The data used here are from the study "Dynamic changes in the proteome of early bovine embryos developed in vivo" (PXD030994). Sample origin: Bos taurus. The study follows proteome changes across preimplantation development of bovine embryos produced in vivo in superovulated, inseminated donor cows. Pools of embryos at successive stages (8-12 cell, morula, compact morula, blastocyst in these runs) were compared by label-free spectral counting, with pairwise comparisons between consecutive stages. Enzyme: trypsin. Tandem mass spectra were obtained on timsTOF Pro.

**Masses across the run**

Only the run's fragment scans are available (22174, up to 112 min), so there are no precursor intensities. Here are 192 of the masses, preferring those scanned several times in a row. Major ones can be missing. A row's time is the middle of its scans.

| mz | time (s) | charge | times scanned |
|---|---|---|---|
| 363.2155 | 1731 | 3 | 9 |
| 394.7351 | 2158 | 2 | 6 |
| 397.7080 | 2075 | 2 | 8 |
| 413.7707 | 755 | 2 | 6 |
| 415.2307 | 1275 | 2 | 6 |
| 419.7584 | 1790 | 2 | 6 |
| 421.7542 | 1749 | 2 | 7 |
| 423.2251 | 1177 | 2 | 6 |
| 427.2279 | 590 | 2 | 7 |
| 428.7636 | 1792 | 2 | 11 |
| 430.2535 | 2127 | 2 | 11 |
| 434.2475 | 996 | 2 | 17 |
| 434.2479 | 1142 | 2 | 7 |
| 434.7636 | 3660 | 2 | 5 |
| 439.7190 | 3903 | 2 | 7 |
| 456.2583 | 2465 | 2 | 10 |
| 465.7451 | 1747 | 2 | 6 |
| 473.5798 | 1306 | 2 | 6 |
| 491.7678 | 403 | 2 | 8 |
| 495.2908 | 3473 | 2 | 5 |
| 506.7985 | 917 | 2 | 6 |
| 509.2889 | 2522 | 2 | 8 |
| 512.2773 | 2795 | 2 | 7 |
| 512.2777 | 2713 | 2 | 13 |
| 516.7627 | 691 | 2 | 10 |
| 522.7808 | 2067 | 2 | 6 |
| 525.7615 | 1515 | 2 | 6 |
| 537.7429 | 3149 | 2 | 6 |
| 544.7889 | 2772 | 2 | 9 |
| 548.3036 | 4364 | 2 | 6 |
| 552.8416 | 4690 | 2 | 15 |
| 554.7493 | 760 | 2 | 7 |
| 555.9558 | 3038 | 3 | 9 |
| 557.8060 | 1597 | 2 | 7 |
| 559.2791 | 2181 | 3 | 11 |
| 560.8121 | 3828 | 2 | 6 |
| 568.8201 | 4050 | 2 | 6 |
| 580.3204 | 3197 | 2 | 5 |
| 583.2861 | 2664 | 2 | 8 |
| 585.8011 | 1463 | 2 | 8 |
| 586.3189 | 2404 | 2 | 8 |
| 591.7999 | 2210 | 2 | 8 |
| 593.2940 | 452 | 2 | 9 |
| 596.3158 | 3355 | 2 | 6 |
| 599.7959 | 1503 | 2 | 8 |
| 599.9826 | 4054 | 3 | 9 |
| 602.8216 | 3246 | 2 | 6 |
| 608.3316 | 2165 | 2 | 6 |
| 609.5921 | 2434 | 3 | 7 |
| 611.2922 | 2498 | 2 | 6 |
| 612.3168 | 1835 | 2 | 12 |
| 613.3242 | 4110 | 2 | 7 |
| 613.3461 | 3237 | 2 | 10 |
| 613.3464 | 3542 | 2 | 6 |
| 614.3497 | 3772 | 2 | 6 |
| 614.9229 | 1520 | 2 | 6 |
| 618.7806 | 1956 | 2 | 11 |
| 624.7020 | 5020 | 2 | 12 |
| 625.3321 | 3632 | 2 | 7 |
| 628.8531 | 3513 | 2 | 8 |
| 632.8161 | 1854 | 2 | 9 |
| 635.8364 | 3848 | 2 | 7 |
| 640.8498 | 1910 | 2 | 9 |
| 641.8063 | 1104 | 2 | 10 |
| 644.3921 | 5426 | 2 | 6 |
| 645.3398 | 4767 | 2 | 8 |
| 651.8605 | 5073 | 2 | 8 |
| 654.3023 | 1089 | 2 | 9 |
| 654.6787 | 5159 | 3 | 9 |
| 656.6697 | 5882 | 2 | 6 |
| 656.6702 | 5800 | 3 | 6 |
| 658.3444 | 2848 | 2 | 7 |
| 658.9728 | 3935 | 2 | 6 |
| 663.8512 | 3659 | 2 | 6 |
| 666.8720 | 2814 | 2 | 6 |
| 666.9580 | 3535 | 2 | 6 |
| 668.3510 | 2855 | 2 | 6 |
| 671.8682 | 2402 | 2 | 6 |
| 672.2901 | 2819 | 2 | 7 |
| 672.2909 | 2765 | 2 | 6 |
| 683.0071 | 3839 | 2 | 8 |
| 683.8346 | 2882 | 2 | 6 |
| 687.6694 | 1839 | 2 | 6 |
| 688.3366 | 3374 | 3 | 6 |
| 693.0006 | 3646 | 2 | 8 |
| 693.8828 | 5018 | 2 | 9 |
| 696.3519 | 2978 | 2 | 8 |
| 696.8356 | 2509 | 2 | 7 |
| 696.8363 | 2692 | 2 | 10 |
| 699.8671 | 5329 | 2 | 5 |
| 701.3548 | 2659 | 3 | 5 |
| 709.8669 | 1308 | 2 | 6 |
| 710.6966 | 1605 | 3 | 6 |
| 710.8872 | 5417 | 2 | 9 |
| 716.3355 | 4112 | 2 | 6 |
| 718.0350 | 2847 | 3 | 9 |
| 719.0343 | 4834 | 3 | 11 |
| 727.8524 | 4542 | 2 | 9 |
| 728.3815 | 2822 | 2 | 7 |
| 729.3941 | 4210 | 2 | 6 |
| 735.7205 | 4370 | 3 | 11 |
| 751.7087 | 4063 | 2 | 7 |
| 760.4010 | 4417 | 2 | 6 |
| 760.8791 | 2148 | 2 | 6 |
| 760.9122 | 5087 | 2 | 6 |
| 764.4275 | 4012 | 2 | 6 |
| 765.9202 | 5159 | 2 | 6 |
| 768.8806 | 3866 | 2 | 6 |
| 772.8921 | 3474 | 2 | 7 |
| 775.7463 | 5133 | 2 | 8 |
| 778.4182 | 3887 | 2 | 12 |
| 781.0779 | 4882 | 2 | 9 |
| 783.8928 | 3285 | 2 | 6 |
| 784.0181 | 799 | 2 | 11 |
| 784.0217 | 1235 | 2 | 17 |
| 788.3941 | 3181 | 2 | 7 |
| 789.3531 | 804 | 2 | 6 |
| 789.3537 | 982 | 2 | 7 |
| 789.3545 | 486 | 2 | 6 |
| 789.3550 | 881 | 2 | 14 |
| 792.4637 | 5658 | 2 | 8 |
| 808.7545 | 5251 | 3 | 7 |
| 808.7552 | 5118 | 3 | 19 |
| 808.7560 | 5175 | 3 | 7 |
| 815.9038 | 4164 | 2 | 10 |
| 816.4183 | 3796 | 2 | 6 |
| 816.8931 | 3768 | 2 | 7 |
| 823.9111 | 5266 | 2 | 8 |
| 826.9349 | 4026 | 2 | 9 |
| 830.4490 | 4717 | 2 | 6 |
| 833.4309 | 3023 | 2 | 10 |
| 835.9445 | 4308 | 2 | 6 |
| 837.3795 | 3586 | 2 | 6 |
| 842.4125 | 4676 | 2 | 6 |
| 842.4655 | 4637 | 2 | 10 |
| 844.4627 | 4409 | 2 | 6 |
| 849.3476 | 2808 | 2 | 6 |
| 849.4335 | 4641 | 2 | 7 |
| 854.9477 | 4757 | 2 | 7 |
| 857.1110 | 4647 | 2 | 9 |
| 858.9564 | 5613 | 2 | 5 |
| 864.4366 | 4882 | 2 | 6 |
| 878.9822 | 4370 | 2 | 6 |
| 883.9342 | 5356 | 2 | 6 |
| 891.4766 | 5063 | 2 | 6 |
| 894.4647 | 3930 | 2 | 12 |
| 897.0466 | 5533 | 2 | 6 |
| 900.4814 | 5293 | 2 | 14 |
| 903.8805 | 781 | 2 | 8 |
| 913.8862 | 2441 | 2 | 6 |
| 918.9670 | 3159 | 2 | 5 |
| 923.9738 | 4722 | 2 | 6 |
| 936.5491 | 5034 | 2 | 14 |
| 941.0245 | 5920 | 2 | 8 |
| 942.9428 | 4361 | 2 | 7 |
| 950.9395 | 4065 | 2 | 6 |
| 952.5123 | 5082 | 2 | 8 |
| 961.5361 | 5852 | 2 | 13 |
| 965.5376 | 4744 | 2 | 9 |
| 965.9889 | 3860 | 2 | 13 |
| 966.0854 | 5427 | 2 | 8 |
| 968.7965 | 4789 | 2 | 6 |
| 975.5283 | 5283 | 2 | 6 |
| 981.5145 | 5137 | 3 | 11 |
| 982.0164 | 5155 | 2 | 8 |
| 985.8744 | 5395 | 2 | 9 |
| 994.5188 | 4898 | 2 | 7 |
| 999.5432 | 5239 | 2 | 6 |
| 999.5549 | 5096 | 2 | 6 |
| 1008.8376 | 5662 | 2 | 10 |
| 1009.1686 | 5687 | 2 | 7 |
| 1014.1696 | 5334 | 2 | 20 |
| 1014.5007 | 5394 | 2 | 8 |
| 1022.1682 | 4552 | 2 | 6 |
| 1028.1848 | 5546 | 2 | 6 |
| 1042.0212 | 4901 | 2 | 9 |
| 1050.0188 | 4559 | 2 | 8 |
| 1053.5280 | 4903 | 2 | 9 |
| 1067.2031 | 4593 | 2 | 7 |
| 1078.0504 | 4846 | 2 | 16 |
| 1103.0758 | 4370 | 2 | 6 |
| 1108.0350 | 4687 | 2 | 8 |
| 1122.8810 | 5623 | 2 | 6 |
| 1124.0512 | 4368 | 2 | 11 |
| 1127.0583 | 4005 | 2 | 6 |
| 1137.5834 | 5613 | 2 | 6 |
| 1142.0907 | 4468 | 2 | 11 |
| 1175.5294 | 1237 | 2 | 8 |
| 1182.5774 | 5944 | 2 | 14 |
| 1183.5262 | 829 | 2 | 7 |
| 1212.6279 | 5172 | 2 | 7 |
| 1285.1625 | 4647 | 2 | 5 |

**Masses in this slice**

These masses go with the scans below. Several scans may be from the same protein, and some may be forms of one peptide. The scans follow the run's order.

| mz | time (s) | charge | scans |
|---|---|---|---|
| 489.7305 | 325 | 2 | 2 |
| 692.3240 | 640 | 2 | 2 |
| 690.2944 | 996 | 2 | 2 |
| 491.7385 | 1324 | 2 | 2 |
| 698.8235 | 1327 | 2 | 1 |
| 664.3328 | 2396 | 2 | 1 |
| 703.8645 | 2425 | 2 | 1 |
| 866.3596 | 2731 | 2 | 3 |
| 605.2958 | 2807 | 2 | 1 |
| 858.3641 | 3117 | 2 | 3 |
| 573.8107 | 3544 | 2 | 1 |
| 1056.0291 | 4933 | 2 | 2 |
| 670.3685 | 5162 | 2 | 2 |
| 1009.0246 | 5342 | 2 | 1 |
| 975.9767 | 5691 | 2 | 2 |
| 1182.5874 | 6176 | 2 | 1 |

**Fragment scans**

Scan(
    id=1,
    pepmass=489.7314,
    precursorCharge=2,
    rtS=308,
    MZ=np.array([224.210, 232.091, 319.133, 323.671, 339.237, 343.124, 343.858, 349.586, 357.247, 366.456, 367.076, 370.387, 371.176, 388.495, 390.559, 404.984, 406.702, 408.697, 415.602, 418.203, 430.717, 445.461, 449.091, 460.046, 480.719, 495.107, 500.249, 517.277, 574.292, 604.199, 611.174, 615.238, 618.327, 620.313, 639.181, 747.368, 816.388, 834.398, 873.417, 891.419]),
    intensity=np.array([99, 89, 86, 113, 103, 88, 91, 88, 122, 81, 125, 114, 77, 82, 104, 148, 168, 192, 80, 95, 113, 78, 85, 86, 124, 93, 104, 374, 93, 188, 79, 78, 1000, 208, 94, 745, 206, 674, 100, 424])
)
Interpreted peaks: y3 +PLK (357.247), y4 +C[Carbamidomethyl] (517.277), y5 +T (618.327), y6 +E (747.368), y7 +S (834.398), y8 +G (891.419), b3 +SGS (232.091), y3-H2O (339.237), y4-NH3 (500.249), y7-H2O (816.388), y7-H2O++ (408.697), y8-H2O (873.417), b4-H2O (343.124), b6-H2O (604.199), prec-H2O++ (480.719)
Potential peptides:
1) SGSETC[Carbamidomethyl]PLK, probability 99%
Source protein: NACHT, LRR and PYD domains-containing protein 9 (NLRP9, Q288C4)

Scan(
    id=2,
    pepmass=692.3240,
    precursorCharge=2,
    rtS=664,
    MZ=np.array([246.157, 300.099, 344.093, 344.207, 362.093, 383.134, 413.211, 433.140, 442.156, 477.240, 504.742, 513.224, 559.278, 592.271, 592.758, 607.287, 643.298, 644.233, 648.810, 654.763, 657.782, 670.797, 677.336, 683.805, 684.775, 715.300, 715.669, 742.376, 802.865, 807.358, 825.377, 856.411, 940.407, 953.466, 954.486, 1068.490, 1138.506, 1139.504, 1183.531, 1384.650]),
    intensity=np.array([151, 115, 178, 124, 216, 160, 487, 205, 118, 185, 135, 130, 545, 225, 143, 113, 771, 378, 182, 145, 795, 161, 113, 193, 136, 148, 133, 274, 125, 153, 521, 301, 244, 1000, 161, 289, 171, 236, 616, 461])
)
Interpreted peaks: y2 +AR (246.157), y8 (940.407), y11 +AAT (1183.531), y11++ (592.271), y12++ +I (648.810), b6 (559.278), b8 +HE (825.377), b11 +PTD (1138.506), b8-H2O (807.358), prec-NH3++ (683.805), b11 13C (1139.504)
Potential peptides:
1) SIAATDHEPTDAR, probability 99%
Source protein: Glutamyl aminopeptidase (ENPEP, Q32LQ0)

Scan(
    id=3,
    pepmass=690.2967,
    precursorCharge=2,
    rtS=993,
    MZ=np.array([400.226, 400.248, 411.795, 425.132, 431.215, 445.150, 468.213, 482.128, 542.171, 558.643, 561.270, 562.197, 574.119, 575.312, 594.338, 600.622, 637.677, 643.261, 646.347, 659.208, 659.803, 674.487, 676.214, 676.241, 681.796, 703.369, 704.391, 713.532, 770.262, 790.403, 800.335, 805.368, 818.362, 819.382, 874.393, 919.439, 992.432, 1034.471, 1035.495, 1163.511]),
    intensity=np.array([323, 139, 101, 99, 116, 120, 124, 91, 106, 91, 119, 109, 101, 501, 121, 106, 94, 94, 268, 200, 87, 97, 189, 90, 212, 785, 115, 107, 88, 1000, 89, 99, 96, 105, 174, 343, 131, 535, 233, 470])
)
Interpreted peaks: y5 (575.312), y6 +A (646.347), y7 +G (703.369), y8 +S (790.403), y9 +E (919.439), y10 +D (1034.471), y11 +E (1163.511), b6-H2O (659.208)
Potential peptides:
1) SEEDESGAGELTR, probability 99%
Source protein: DNA replication licensing factor MCM7 (MCM7, Q3ZBH9)

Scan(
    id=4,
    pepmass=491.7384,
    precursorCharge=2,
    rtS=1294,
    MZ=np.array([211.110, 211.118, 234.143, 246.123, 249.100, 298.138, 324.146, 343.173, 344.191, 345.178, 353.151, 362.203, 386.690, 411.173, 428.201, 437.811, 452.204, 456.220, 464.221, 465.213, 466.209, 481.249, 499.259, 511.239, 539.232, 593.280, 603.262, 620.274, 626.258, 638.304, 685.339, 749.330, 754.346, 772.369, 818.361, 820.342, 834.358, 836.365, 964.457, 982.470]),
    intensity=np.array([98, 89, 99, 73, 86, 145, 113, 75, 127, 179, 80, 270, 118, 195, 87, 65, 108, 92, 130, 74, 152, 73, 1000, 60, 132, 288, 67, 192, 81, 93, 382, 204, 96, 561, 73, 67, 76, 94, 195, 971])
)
Interpreted peaks: none
Potential peptides: no reliable match

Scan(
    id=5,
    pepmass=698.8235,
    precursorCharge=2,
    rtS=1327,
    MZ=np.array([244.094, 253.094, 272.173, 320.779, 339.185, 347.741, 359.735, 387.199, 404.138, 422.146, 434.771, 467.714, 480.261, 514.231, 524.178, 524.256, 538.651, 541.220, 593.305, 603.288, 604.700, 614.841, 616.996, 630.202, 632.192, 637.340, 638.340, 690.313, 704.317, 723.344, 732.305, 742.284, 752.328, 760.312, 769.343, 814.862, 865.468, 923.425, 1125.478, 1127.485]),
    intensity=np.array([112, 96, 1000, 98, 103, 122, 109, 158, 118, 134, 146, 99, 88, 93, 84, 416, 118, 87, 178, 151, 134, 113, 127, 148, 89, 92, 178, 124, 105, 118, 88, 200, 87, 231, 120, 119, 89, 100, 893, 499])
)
Interpreted peaks: y2 +PR (272.173), y3 +D (387.199), y4 +H (524.256), y5 +L (637.340), b7 (760.312), b10 +LHD (1125.478), b6-NH3 (630.202), prec-NH3++ (690.313), internal DQ (244.094), internal HD (253.094)
Potential peptides:
1) SDSDQNLLHDPR, probability 90%
Source protein: Semaphorin 3G (SEMA3G, G3MYK9)

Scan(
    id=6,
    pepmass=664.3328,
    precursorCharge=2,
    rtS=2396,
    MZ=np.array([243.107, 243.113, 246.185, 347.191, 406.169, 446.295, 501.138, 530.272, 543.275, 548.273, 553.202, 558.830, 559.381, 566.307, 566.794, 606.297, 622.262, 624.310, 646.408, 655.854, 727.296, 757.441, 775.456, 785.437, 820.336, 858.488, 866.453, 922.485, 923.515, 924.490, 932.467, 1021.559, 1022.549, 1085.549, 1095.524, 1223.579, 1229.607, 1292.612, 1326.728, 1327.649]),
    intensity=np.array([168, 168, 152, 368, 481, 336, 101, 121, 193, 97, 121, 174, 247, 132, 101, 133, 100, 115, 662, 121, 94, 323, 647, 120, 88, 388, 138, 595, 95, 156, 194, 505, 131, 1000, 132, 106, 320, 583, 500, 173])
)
Interpreted peaks: y4 (446.295), y5 +I (559.381), y6 +S (646.408), y7 +E (775.456), y8 +M[Oxidation] (922.485), y9 +Y (1085.549), y9++ (543.275), b2 +NQ (243.107), b3 +Y (406.169), b4 +M[Oxidation] (553.202), y7-H2O (757.441), y8-CH4SO (858.488), prec (1327.649)
Potential peptides:
1) NQYM[Oxidation]ESISLVK, probability 99%
Source protein: Sialidase-1 (NEU1, A6BMK7)

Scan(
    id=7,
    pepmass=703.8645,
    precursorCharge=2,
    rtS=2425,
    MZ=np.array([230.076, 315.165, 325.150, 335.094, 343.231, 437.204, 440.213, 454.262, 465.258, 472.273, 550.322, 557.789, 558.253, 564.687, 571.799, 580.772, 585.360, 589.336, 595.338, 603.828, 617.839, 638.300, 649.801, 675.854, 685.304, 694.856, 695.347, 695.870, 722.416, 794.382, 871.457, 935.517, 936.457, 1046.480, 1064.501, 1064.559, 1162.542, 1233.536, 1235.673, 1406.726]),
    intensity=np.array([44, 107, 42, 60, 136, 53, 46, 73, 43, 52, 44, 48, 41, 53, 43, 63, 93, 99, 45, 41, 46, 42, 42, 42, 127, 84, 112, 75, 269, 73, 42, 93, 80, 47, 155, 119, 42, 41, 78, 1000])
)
Interpreted peaks: y3 +PVK (343.231), y4 +E (472.273), y5 +L (585.360), y6 +H (722.416), y8 +NV (935.517), y9 +E (1064.559), y10++ +L (589.336), y11++ +G (617.839), b3 +GDG (230.076), b7 (685.304), b10 +HLE (1064.501), y4-H2O (454.262), b4-H2O (325.150), b10-H2O (1046.480), prec-H2O++ (694.856), prec-NH3++ (695.347), prec (1406.726)
Potential peptides:
1) GDGLENVHLEPVK, probability 99%
Source protein: Carboxypeptidase Q (CPQ, Q17QK3)

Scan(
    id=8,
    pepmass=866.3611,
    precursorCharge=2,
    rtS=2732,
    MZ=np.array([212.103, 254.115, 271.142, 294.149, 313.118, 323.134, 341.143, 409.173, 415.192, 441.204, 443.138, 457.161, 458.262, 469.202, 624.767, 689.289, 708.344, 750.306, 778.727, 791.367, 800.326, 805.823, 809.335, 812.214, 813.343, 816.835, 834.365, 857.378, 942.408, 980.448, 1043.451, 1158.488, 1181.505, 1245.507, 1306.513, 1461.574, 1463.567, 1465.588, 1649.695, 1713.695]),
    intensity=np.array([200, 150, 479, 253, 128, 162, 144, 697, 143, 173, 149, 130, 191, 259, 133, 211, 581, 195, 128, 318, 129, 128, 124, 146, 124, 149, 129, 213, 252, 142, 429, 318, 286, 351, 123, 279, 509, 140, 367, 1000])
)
Interpreted peaks: y2 +M[Oxidation]K (294.149), y3 +D (409.173), y5 +WL (708.344), y7 +SM[Oxidation] (942.408), y8 +T (1043.451), y9 +D (1158.488), y10 +S (1245.507), y12 +SE (1461.574), y14++ +GV (809.335), b3 +NGV (271.142), y4-CH4SO (458.262), y14-H2O++ (800.326), b3-NH3 (254.115), b4-NH3 (341.143), b5-H2O (469.202), b12-NH3 (1306.513), prec-CH4SO++ (834.365)
Potential peptides:
1) NGVSESDTSM[Oxidation]WLDM[Oxidation]K, probability 99%
Source protein: NACHT, LRR and PYD domains-containing protein 9 (NLRP9, Q288C4)

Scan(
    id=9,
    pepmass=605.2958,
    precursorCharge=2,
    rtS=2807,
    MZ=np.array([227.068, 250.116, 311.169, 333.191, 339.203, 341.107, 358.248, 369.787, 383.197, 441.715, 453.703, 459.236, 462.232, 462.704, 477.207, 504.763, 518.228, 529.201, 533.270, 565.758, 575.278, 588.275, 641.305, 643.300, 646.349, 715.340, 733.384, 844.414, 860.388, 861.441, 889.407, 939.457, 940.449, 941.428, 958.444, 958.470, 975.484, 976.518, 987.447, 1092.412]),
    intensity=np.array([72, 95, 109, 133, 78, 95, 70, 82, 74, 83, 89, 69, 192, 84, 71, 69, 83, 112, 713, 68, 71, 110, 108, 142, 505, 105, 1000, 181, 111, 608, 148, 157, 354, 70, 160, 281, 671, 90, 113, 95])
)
Interpreted peaks: y2 +WK (333.191), y3 +E (462.232), y4 +A (533.270), y5 +L (646.349), y6 +S (733.384), y7 +Q (861.441), y8 +N (975.484), b4 (477.207), y7-NH3 (844.414)
Potential peptides:
1) SFNQSLAEWK, probability 99%
Source protein: Sodium/potassium-transporting ATPase subunit beta-3 (ATP1B3, Q3T0C6)

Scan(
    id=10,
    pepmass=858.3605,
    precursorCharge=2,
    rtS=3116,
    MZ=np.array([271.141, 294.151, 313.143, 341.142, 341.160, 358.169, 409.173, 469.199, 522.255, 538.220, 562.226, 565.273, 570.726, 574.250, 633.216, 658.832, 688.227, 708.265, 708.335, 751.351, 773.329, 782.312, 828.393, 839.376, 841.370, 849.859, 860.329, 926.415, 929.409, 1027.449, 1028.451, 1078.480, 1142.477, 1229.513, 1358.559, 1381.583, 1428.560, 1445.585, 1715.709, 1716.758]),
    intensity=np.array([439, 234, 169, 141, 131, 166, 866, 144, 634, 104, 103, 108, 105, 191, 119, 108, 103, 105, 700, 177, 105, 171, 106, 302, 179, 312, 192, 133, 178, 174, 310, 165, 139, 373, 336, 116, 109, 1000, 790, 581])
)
Compared with scan 8, this peptide measures about 16.00 Da lighter. The peaks in common include scan 8's b3, y2, y3 and y5. Moved by the same mass: scan 8's y7 to 926.415, y8 to 1027.449, y9 to 1142.477, y10 to 1229.513, y12 to 1445.585.
Interpreted peaks: y2 +M[Oxidation]K (294.151), y3 +D (409.173), y4 +L (522.255), y5 +W (708.335), y6 +M (839.376), y7 +S (926.415), y8 +T (1027.449), y9 +D (1142.477), y10 +S (1229.513), y11 +E (1358.559), y12 +S (1445.585), b3 +NGV (271.141), b4 +S (358.169), b6 +ES (574.250), y9-CH4SO (1078.480), y12-CH4SO (1381.583), y12-NH3 (1428.560), b4-NH3 (341.142), b5-H2O (469.199), b9-NH3 (860.329), prec-NH3++ (849.859), prec (1715.709), internal WLDM[Oxidation] (562.226)
Potential peptides:
1) NGVSESDTSMWLDM[Oxidation]K, probability 99%
Source protein: NACHT, LRR and PYD domains-containing protein 9 (NLRP9, Q288C4)

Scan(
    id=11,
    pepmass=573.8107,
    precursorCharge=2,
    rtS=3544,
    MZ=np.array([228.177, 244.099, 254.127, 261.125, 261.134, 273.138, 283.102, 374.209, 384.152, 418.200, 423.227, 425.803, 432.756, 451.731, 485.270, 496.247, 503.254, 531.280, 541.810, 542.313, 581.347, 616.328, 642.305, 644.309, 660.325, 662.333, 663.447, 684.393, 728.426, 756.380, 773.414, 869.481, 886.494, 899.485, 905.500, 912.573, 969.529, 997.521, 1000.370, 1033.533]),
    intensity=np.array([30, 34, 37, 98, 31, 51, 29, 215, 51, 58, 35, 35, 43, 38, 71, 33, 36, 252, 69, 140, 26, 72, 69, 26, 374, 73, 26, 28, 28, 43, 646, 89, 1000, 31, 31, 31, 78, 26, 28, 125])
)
Interpreted peaks: y3 +ENR (418.200), y4 +L (531.280), y5 +E (660.325), y6 +L (773.414), y7 +L (886.494), y8 +M[Oxidation] (1033.533), b2 +LM[Oxidation] (261.125), b3 +L (374.209), b5 +LE (616.328), y5-H2O (642.305), y6-NH3 (756.380), y7-NH3 (869.481), y8-CH4SO (969.529), prec-CH4SO++ (541.810)
Potential peptides:
1) LM[Oxidation]LLELENR, probability 99%
Source protein: Adenylate kinase 4, mitochondrial (AK4, Q0VCP1)

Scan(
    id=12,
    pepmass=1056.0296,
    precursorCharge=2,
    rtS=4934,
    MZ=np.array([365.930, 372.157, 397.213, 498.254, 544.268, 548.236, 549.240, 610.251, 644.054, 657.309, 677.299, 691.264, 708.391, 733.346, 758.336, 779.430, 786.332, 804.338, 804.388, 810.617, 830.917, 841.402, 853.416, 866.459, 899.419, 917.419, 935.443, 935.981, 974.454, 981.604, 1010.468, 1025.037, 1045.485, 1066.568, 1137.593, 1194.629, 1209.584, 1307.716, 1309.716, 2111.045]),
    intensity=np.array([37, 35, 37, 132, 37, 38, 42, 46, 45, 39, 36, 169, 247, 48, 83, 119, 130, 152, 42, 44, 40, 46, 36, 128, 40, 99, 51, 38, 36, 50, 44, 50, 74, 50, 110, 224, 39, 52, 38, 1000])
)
Interpreted peaks: y3 +SYK (397.213), y4 +T (498.254), y6 +PL (708.391), y7 +A (779.430), y8 +S (866.459), y10 +SL (1066.568), y11 +A (1137.593), y12 +G (1194.629), y13 +L (1307.716), b6 (691.264), b7 +I (804.338), b8 +L (917.419), b9 +G (974.454), b10 +A (1045.485), b3-H2O (372.157), b7-H2O (786.332), b8-H2O (899.419), prec (2111.045)
Potential peptides:
1) ELM[Oxidation]GEDILGASLSAPLTSYK, probability 99%
Source protein: Leucine--tRNA ligase, cytoplasmic (LARS1, A0A3S5ZPT9)

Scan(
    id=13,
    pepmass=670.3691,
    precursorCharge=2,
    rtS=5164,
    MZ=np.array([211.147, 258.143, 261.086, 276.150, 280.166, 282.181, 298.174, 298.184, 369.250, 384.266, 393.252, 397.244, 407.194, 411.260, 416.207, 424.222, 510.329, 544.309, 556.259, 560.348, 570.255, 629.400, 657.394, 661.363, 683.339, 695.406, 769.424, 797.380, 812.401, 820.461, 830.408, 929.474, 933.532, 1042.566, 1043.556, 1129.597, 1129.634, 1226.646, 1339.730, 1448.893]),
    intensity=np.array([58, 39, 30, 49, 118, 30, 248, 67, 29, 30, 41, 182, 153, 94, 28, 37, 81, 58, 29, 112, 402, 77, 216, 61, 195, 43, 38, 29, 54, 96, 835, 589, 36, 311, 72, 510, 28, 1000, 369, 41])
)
Interpreted peaks: y2 +EK (276.150), y3 +M (407.194), y4 +Y (570.255), y5 +L (683.339), y6 +F (830.408), y7 +V (929.474), y8 +L (1042.566), y9 +S (1129.597), y10 +P (1226.646), b2 +LP (211.147), b3 +S (298.174), b4 +L (411.260), b5 +V (510.329), b6 +F (657.394), b8 +LY (933.532), y2-H2O (258.143), y6-H2O (812.401), b3-H2O (280.166), b4-H2O (393.252), a6 (629.400), prec-H2O++ (661.363), prec (1339.730), internal PSLV (397.244), internal FLY (424.222), internal PSLVF (544.309)
Potential peptides:
1) LPSLVFLYMEK, probability 99%
Source protein: a variant or close relative of Prolargin (PRELP, Q9GKN8)

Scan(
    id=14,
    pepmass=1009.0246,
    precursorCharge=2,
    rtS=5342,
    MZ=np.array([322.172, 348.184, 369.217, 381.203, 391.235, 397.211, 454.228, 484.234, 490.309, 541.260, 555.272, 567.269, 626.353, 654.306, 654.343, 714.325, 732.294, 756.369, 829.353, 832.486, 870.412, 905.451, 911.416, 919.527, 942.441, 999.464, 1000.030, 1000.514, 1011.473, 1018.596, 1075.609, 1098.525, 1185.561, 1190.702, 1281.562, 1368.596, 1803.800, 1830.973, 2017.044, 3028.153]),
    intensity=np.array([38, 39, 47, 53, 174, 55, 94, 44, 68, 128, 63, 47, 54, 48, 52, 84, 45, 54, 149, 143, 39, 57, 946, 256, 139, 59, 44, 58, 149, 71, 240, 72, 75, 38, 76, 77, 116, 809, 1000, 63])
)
Interpreted peaks: y3 +LMK (391.235), y4 +V (490.309), y8 (832.486), y9 +S (919.527), y10 +V (1018.596), y11 +G (1075.609), y18 (1830.973), b4 (397.211), b5 +S (484.234), b7 +TE (714.325), b8 +D (829.353), b9 +L (942.441), b10 +G (999.464), b11 +V (1098.525), b12 +S (1185.561), b6-H2O (567.269), prec-H2O++ (1000.030), prec-NH3++ (1000.514), prec (2017.044)
Potential peptides:
1) GEPISTEDLGVSGALTVLMK, probability 99%
Source protein: C-1-tetrahydrofolate synthase, cytoplasmic (MTHFD1, A4FUD0)

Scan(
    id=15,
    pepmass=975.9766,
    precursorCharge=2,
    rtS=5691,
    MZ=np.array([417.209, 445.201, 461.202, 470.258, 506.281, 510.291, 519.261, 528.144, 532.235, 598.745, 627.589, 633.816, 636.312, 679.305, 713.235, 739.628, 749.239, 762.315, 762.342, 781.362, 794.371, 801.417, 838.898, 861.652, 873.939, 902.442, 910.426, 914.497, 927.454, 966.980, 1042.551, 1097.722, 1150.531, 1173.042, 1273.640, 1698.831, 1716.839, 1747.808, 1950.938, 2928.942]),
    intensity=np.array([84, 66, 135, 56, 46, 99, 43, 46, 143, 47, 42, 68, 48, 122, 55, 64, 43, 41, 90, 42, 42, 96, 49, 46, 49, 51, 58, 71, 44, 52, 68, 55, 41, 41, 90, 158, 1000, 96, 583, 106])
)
Interpreted peaks: y4 (510.291), y6 +YQ (801.417), y7 +L (914.497), y8 +Q (1042.551), y14 (1716.839), y15++ +S (902.442), b4 (461.202), b5 +A (532.235), b6 +F (679.305), b10 (1150.531), y14-H2O (1698.831), b7-H2O (762.342), prec (1950.938)
Potential peptides:
1) FSPEAFTEQLYQYVTK, probability 99%
Source protein: Alpha-1,3/1,6-mannosyltransferase ALG2 (ALG2, F6RWY3)

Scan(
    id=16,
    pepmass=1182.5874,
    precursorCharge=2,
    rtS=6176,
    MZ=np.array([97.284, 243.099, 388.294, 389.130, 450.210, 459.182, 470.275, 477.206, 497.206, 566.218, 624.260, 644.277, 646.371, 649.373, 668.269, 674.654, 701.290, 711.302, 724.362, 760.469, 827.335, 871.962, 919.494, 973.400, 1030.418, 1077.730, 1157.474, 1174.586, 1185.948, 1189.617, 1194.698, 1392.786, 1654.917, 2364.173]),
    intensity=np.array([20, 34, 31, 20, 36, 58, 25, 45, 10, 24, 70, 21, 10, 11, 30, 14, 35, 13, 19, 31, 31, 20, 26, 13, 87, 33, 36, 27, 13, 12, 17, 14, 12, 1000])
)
Interpreted peaks: y3 +LKK (388.294), y5 +EE (646.371), b2 +[Acetyl]-AE (243.099), b4 +SF (477.206), b5 +F (624.260), b6 +S (711.302), b8 +DF (973.400), b9 +G (1030.418), b4-H2O (459.182)
Potential peptides:
1) [Acetyl]-AESFFSDFGLLWYLEELKK, probability 90%
Source protein: NACHT, LRR and PYD domains-containing protein 9 (NLRP9, Q288C4)

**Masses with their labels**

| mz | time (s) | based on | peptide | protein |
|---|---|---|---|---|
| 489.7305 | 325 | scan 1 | SGSETC[Carbamidomethyl]PLK | NLRP9 |
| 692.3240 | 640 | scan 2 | SIAATDHEPTDAR | ENPEP |
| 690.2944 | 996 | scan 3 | SEEDESGAGELTR | MCM7 |
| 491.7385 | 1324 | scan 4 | unassigned | - |
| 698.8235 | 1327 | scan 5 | SDSDQNLLHDPR | SEMA3G |
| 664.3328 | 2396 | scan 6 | NQYM[Oxidation]ESISLVK | NEU1 |
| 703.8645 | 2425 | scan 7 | GDGLENVHLEPVK | CPQ |
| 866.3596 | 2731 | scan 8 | NGVSESDTSM[Oxidation]WLDM[Oxidation]K | NLRP9 |
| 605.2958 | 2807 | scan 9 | SFNQSLAEWK | ATP1B3 |
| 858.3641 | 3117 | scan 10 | NGVSESDTSMWLDM[Oxidation]K | NLRP9 |
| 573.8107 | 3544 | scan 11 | LM[Oxidation]LLELENR | AK4 |
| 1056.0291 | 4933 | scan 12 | ELM[Oxidation]GEDILGASLSAPLTSYK | LARS1 |
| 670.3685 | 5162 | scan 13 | LPSLVFLYMEK | a variant or close relative of PRELP |
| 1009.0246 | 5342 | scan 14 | GEPISTEDLGVSGALTVLMK | MTHFD1 |
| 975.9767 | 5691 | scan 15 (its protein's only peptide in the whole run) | FSPEAFTEQLYQYVTK | ALG2 (rests on one peptide) |
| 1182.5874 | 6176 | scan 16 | [Acetyl]-AESFFSDFGLLWYLEELKK | NLRP9 |

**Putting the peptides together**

- Scans 1, 8, 10 and 16: 3 peptides of NACHT, LRR and PYD domains-containing protein 9 (NLRP9, Q288C4). These scans cover residues 2-20, 382-390 and 422-436 of its 996 residues.